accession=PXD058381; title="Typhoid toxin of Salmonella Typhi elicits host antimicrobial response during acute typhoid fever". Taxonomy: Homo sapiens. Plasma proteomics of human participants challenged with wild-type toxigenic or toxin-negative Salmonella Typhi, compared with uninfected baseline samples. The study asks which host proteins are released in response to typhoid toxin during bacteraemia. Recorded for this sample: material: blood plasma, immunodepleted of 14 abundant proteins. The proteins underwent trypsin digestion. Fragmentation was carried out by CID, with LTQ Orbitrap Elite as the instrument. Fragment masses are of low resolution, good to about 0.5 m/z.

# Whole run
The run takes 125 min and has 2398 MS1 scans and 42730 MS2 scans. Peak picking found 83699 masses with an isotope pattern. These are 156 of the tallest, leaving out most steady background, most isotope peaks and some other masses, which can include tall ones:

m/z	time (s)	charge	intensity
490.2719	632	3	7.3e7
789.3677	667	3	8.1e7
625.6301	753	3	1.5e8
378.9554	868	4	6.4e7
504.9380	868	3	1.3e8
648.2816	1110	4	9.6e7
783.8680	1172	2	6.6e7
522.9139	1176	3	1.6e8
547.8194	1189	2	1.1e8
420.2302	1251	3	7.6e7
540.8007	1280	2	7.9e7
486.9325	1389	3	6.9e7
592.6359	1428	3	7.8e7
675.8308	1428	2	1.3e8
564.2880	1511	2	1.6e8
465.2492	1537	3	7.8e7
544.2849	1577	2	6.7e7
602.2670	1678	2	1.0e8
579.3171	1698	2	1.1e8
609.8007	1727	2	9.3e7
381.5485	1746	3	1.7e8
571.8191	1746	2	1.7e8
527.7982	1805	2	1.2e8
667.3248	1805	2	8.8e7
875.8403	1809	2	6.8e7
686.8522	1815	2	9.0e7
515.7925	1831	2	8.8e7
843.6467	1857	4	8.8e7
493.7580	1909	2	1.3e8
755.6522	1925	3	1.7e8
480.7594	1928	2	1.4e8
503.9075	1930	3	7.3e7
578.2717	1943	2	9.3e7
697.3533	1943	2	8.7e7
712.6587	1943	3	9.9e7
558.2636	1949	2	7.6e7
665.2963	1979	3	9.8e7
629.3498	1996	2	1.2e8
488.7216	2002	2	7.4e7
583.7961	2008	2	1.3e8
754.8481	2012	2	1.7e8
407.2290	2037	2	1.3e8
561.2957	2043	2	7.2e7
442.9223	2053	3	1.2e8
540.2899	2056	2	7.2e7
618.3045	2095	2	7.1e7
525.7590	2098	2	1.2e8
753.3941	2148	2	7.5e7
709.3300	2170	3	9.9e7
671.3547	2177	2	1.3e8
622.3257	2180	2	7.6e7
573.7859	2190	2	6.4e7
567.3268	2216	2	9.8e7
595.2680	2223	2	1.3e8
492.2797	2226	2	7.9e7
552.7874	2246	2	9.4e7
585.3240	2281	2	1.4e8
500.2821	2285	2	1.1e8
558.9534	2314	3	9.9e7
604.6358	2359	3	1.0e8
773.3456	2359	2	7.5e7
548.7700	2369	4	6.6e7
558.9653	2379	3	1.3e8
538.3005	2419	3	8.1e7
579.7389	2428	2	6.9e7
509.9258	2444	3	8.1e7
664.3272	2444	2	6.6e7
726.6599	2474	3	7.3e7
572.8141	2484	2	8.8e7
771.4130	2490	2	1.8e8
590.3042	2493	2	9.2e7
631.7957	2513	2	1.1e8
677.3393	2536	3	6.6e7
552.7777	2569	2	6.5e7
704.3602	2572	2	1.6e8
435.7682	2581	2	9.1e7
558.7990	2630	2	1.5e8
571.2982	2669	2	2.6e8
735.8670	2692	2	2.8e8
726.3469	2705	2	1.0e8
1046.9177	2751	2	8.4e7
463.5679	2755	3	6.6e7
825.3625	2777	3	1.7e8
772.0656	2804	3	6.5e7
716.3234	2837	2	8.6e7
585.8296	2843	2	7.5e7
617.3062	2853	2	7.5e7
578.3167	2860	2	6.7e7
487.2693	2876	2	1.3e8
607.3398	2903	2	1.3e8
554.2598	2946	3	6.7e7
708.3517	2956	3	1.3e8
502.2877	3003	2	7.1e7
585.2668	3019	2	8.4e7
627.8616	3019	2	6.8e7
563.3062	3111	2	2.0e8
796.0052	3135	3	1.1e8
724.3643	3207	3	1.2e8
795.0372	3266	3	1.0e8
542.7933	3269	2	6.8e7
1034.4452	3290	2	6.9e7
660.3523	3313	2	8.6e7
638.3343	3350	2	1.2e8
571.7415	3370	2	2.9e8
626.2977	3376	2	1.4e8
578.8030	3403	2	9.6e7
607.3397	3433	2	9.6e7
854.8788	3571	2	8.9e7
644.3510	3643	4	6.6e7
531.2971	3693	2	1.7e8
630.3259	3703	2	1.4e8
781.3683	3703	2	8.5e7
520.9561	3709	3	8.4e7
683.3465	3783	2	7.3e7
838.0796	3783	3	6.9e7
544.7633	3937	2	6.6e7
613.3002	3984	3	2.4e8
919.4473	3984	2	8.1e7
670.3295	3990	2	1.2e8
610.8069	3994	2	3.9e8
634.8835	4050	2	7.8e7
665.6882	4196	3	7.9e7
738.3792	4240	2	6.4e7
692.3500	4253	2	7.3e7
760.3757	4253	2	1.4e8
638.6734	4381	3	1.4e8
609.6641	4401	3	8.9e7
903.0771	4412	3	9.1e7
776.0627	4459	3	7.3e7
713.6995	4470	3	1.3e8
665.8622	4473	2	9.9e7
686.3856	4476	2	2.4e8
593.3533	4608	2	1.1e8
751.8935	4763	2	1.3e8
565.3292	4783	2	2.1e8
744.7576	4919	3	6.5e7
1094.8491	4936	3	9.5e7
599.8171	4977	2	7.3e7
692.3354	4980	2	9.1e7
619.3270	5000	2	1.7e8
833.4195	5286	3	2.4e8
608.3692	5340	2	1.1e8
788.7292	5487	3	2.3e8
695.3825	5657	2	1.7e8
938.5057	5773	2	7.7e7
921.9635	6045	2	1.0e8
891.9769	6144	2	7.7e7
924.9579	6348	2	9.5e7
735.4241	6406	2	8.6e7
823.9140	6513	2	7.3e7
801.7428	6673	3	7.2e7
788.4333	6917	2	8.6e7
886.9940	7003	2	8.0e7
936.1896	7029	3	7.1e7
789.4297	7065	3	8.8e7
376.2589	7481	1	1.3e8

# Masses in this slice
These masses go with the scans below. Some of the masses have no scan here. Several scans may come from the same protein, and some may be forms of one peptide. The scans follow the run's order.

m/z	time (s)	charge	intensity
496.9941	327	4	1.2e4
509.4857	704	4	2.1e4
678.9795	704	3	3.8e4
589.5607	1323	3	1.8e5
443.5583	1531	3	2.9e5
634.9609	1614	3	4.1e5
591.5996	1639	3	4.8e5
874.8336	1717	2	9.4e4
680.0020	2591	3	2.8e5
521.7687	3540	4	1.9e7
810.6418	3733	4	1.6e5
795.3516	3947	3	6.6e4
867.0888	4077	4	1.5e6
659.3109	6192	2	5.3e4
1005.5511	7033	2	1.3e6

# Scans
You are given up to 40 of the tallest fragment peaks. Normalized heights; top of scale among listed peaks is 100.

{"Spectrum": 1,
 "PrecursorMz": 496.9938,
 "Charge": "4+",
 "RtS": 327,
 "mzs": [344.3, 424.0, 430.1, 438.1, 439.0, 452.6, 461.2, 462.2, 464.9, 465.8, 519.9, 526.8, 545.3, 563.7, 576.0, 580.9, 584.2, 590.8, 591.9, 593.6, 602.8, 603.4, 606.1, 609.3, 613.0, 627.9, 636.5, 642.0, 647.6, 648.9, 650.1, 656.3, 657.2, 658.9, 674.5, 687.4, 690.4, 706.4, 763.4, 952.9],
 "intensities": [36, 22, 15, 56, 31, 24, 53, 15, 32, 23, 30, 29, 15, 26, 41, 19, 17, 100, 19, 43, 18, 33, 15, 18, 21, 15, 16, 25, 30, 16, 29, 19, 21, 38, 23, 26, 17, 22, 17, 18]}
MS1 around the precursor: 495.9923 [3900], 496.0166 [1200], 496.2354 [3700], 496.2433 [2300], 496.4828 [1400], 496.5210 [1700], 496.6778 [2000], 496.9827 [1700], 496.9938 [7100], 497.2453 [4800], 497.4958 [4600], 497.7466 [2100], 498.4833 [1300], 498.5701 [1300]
Possible peptides:
#1 KATEDEGSE[Dehydrated]QKIPEATNR (long shot)
#2 KATEDEGS[Dehydrated]EQKIPEATNR (long shot)
Too few site-determining ions to place the modification firmly.
Annotated peaks (top candidate): 461.2 is y4 | 687.4 is y6 | 344.3 is y6++ | 627.9 is y11++ | 438.1 is y12+++ | 545.3 is b5 | 674.5 is b6 | 593.6 is b11++ | 650.1 is b12++ | 656.3 is b6-H2O or y12++ | 462.2 is y4 M+1

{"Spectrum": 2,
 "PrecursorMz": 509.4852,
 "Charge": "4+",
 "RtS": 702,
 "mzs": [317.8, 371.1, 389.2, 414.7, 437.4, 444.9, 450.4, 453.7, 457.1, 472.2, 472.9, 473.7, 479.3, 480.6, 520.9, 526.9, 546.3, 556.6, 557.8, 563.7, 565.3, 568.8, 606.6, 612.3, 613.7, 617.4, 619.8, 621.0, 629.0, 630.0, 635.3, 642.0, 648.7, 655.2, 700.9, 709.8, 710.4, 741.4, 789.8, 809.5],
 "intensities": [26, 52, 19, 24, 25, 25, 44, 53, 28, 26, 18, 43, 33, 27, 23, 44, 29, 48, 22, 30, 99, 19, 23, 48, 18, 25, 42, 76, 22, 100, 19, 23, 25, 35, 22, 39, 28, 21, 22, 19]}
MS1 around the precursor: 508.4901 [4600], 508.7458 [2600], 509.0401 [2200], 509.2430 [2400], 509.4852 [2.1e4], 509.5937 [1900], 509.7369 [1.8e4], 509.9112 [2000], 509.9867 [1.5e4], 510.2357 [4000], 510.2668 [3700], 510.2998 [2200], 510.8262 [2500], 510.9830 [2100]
Possible peptides:
#1 KAEQC[Carbamidomethyl]C[Carbamidomethyl]EETASSISLHGK (very likely)
Annotated peaks: 741.4 is y7 | 450.4 is y9++ | 565.3 is y11++ | 630.0 is y12++ | 709.8 is y13++ | 473.7 is y13+++ | 789.8 is y14++ | 526.9 is y14+++ | 457.1 is b4 | 617.4 is b5 | 389.2 is b6++ | 453.7 is b7++ | 568.8 is b9++

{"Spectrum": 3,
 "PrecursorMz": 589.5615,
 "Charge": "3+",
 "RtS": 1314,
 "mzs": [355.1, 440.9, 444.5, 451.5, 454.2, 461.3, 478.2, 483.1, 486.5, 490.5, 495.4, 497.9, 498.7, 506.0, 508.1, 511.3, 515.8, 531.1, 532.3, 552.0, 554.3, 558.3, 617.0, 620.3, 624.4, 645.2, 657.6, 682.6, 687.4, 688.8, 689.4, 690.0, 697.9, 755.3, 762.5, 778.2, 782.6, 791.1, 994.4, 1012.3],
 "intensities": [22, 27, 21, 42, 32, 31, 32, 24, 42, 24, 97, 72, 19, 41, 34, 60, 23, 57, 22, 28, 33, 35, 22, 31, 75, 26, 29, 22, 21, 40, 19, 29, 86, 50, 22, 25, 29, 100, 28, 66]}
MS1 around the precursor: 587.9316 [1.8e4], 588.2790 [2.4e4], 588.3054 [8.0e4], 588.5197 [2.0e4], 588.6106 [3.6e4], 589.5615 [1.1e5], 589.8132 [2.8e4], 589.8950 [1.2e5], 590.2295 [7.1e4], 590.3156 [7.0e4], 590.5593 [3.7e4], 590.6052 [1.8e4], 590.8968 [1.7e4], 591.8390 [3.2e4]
Possible peptides:
#1 ADGESC[Carbamidomethyl]SASM[Oxidation]MYQEGK (very likely)
Annotated peaks: 461.3 is y4 | 624.4 is y5 | 755.3 is y6 | 495.4 is y8++ | 531.1 is y9++ | 697.9 is y12++ | 762.5 is y13++ | 791.1 is y14++ | 620.3 is b6 | 778.2 is b8 | 1012.3 is b10 | 355.1 is b4-H2O | 994.4 is b10-H2O | 497.9 is b10-H2O++ | 782.6 is b14++ or y14-NH3++

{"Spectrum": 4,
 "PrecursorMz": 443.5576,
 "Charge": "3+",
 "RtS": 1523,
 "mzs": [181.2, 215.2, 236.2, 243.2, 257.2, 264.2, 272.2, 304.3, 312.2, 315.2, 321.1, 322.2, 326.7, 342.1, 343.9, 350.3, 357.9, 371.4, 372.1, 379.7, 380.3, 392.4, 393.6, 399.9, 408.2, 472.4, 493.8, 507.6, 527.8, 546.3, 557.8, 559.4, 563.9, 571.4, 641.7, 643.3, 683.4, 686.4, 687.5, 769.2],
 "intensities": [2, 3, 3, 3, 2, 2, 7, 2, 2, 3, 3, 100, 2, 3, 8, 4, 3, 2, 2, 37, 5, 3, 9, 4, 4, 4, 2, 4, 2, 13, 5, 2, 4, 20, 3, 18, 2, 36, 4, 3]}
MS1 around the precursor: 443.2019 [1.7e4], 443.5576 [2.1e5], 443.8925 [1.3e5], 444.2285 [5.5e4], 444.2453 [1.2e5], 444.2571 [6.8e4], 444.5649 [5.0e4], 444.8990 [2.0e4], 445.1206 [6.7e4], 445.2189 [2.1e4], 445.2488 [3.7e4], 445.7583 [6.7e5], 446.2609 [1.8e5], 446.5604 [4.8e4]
Possible peptides: not identified

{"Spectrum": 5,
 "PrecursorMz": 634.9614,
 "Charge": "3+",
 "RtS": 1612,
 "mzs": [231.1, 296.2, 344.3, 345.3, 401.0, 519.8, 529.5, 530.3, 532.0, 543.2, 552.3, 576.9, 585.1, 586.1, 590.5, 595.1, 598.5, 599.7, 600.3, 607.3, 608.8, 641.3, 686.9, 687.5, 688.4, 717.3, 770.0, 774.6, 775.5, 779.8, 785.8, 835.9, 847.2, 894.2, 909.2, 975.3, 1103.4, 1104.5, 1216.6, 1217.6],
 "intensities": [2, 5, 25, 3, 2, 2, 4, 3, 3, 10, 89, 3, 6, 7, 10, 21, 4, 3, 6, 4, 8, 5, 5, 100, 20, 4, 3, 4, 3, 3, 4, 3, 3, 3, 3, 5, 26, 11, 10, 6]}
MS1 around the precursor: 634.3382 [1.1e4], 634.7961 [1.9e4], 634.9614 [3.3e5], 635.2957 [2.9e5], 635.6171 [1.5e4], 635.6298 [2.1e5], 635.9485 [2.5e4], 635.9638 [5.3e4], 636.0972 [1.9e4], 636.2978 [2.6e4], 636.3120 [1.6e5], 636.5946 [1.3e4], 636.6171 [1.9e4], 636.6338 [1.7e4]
Possible peptides: none found

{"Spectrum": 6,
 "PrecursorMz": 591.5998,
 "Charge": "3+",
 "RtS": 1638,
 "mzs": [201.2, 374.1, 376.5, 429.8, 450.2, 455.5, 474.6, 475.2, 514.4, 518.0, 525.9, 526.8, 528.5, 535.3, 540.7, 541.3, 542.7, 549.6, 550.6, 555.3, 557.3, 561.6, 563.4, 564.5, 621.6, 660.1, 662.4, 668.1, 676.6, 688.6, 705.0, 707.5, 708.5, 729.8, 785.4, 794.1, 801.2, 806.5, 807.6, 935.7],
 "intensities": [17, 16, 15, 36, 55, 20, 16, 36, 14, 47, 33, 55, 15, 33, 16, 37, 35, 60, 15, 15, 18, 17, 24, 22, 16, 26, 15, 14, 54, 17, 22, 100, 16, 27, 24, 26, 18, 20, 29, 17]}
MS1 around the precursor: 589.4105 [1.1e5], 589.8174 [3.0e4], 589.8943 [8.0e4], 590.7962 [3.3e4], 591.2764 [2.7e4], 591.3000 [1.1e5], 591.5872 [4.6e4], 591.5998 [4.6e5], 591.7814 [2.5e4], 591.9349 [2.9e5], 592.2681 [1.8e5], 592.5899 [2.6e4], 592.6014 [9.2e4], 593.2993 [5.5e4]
Possible peptides:
#1 C[Carbamidomethyl]HTC[Carbamidomethyl]QNGGT[Dehydrated]VILMDGK (long shot)
#2 C[Carbamidomethyl]HT[Dehydrated]C[Carbamidomethyl]QNGGTVILMDGK (long shot)
Too few site-determining ions to place the modification firmly.
Annotated peaks (top candidate): 450.2 is y4 | 563.4 is y5 | 676.6 is y6 | 801.2 is b6 | 549.6 is b10++ | 662.4 is b12++ | 785.4 is b14++ | 429.8 is y8++ or b7++

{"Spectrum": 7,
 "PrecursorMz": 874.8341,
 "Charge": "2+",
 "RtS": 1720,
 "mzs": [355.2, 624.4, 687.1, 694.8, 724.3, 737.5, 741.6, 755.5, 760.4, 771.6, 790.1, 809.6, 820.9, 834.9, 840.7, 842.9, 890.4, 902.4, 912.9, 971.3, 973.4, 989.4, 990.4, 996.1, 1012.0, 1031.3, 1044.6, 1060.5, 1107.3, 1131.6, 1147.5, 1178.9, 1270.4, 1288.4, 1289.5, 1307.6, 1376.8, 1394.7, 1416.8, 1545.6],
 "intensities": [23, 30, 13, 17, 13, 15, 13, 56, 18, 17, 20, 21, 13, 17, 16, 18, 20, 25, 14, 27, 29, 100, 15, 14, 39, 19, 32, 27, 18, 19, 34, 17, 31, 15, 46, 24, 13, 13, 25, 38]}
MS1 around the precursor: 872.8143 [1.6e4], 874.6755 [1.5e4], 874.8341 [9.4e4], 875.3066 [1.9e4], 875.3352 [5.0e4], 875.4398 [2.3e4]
Compared with scan 3, the neutral mass is about 18.01 Da lighter. Shared peaks include that scan's y5 and y6. Shifted by that mass: scan 3's b8 to 760.4.
Possible peptides:
#1 AD[Dehydrated]GESC[Carbamidomethyl]SASM[Oxidation]MYQEGK (toss-up)
#2 AD[Dehydrated]GESC[Carbamidomethyl]SASMM[Oxidation]YQEGK (long shot)
#3 ADGES[Dehydrated]C[Carbamidomethyl]SASM[Oxidation]MYQEGK (long shot)
#4 ADGE[Dehydrated]SC[Carbamidomethyl]SASM[Oxidation]MYQEGK (long shot)
Too few site-determining ions to place the modification firmly.
Annotated peaks (top candidate): 624.4 is y5 | 755.5 is y6 | 902.4 is y7 | 989.4 is y8 | 1060.5 is y9 | 1147.5 is y10 | 1307.6 is y11 | 1394.7 is y12 | 355.2 is b4 | 760.4 is b8 | 1288.4 is b12 | 1545.6 is b14 | 1289.5 is y11-H2O | 1107.3 is b11-H2O | 1270.4 is b12-H2O | 990.4 is y8 M+1

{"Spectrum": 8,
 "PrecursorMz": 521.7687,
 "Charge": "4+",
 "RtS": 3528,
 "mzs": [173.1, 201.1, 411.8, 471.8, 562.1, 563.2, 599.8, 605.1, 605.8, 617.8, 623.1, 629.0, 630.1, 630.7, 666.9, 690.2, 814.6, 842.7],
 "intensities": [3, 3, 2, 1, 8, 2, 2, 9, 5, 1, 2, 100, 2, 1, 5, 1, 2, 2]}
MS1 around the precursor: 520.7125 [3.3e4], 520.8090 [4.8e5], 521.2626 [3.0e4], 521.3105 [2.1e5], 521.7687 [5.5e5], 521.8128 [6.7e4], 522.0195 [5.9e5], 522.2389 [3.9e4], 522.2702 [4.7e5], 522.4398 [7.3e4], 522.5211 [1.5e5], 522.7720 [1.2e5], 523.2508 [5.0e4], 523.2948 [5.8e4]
Possible peptides:
#1 RRGC[Carbamidomethyl]VSAPGALGTGDLHMTK (toss-up)
Annotated peaks: 629.0 is y5 or b5

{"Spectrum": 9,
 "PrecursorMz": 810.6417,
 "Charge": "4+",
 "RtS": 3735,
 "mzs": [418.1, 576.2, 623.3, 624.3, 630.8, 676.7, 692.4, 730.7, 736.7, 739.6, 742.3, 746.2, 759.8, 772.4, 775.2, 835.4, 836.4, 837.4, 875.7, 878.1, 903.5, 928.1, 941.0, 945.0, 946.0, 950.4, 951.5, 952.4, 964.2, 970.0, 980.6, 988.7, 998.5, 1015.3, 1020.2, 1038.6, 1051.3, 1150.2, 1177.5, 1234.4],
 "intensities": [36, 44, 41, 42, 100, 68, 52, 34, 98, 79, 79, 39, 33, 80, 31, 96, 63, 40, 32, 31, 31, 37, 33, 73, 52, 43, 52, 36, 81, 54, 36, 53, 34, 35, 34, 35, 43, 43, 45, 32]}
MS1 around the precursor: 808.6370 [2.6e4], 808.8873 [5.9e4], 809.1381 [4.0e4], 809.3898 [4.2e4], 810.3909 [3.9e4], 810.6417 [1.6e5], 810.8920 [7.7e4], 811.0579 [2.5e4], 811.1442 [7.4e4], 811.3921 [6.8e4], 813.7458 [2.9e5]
Possible peptides: unknown

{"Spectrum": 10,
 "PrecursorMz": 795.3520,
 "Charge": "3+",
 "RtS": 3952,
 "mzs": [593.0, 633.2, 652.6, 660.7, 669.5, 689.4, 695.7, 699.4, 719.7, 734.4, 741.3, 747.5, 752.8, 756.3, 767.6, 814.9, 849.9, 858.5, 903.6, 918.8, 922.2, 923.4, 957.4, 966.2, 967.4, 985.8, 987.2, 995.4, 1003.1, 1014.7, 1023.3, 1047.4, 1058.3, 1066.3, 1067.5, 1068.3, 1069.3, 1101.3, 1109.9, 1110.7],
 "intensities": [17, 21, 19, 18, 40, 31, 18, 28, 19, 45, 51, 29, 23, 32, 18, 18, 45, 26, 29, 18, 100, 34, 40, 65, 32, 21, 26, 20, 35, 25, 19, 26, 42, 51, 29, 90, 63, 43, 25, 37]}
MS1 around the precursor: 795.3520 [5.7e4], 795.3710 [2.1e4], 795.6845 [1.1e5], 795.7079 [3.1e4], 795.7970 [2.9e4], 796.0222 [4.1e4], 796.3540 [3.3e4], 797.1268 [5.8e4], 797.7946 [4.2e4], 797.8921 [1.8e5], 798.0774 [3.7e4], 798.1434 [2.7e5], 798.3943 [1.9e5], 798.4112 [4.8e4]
Possible peptides:
#1 DLTSLGHNENQQGSFSSQGGSSF (very likely)
Annotated peaks: 756.3 is y8 | 903.6 is y9 | 1047.4 is y11 | 741.3 is b14++ | 814.9 is b15++ | 858.5 is b16++ | 966.2 is b18++ | 1023.3 is b20++ | 1066.3 is b21++ | 1109.9 is b22++ | 669.5 is b12++ or y7

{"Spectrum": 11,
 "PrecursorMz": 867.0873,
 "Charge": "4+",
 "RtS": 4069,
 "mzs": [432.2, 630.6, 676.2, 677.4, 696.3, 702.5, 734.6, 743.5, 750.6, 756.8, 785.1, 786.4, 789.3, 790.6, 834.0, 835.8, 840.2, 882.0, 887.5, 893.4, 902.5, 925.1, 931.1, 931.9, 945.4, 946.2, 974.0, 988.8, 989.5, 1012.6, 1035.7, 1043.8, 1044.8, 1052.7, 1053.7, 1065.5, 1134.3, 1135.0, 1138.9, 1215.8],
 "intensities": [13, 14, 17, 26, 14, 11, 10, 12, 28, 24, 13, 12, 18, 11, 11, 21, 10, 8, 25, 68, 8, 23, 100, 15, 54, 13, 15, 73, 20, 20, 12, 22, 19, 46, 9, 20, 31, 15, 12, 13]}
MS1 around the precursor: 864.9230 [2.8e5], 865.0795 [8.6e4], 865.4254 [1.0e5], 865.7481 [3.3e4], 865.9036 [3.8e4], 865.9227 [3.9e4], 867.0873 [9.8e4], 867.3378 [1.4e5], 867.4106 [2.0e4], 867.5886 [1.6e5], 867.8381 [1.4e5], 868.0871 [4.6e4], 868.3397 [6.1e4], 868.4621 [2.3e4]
Possible peptides:
#1 C[Pyro-carbamidomethyl]QC[Carbamidomethyl]DELC[Carbamidomethyl]SYYQSC[Carbamidomethyl]C[Carbamidomethyl]TDYTAEC[Carbamidomethyl]KPQVTR (long shot)
Annotated peaks: 734.6 is y12++ | 785.1 is y13++ | 945.4 is y15++ | 630.6 is y15+++ | 988.8 is y16++ | 1052.7 is y17++ | 1134.3 is y18++ | 893.4 is y21+++ | 931.1 is y22+++ | 974.0 is y23+++ | 1065.5 is y25+++ | 432.2 is b3 | 676.2 is b5 | 789.3 is b6 | 1138.9 is b17++ | 1215.8 is y19++ or b19-H2O++

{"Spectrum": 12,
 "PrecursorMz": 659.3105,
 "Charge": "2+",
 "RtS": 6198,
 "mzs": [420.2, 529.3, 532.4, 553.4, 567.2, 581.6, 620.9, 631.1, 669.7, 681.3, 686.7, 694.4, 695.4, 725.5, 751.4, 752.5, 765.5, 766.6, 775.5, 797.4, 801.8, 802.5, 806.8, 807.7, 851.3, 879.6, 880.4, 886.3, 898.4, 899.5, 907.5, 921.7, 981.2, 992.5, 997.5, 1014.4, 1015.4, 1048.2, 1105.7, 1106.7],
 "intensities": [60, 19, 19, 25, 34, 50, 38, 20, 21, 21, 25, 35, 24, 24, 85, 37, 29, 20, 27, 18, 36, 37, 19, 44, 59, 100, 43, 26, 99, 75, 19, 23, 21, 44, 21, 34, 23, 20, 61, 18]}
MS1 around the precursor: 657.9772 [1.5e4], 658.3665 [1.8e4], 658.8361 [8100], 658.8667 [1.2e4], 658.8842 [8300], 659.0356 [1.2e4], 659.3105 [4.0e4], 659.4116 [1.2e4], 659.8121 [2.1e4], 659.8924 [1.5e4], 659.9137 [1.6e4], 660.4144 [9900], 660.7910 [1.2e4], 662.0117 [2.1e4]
Possible peptides: no reliable match

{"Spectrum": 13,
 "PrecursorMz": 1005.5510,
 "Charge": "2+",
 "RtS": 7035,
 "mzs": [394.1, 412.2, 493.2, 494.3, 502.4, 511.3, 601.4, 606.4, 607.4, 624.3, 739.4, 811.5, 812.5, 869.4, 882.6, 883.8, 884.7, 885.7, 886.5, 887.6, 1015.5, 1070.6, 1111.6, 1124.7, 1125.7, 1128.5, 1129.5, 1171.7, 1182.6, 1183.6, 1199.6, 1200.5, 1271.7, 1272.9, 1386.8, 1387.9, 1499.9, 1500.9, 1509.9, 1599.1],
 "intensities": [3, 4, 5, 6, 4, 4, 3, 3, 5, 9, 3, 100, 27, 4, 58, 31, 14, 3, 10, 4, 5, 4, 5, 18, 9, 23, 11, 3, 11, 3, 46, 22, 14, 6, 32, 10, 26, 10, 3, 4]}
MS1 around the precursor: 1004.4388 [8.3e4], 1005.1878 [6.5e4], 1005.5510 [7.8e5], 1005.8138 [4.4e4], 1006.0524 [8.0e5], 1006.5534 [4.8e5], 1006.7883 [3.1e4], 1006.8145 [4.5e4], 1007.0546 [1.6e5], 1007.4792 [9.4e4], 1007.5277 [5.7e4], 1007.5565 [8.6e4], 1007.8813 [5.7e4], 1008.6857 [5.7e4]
Possible peptides:
#1 ENPAVIDFELAPIVDLVR (near certain)
Annotated peaks: 502.4 is y4 | 601.4 is y5 | 811.5 is y7 | 882.6 is y8 | 1124.7 is y10 | 1271.7 is y11 | 1386.8 is y12 | 1499.9 is y13 | 1599.1 is y14 | 412.2 is b4 | 511.3 is b5 | 624.3 is b6 | 739.4 is b7 | 886.5 is b8 | 1015.5 is b9 | 1128.5 is b10 | 1199.6 is b11 | 394.1 is b4-H2O | 493.2 is b5-H2O | 494.3 is b5-NH3 | 606.4 is b6-H2O | 607.4 is b6-NH3 | 869.4 is b8-NH3 | 1111.6 is b10-NH3 | 1182.6 is b11-NH3 | 1171.7 is a11 | 812.5 is y7 M+1 | 887.6 is b8 M+1 | 1125.7 is y10 M+1 | 1129.5 is b10 M+1 | 1183.6 is b11-NH3 M+1 | 1200.5 is b11 M+1 | 1272.9 is y11 M+1 | 1387.9 is y12 M+1 | 1500.9 is y13 M+1

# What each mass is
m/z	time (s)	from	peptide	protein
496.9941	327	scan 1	KATEDEGSE[Dehydrated]QKIPEATNR (only a guess)	SERPINC1, if the peptide is right
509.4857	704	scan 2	KAEQC[Carbamidomethyl]C[Carbamidomethyl]EETASSISLHGK	C9
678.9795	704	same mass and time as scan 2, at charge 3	KAEQC[Carbamidomethyl]C[Carbamidomethyl]EETASSISLHGK	C9
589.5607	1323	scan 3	ADGESC[Carbamidomethyl]SASM[Oxidation]MYQEGK	SERPINC1
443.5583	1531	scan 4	not assigned	-
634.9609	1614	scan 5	not assigned	-
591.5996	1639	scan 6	C[Carbamidomethyl]HTC[Carbamidomethyl]QNGGT[Dehydrated]VILMDGK (only a guess)	C9, if the peptide is right
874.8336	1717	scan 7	AD[Dehydrated]GESC[Carbamidomethyl]SASM[Oxidation]MYQEGK (site uncertain)	SERPINC1
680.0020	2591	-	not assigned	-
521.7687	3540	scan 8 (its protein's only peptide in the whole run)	RRGC[Carbamidomethyl]VSAPGALGTGDLHMTK (uncertain)	ART5, if the peptide is right (rests on one peptide)
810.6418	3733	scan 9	not assigned	-
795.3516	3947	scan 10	DLTSLGHNENQQGSFSSQGGSSF	C6
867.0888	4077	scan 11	C[Pyro-carbamidomethyl]QC[Carbamidomethyl]DELC[Carbamidomethyl]SYYQSC[Carbamidomethyl]C[Carbamidomethyl]TDYTAEC[Carbamidomethyl]KPQVTR (only a guess)	VTN, if the peptide is right
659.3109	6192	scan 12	not assigned	-
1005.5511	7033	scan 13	ENPAVIDFELAPIVDLVR	C6

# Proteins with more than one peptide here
- Scans 10 and 13: 2 peptides of Complement component C6 (C6, P13671). These scans cover residues 257-279 and 478-495 of its 934 residues.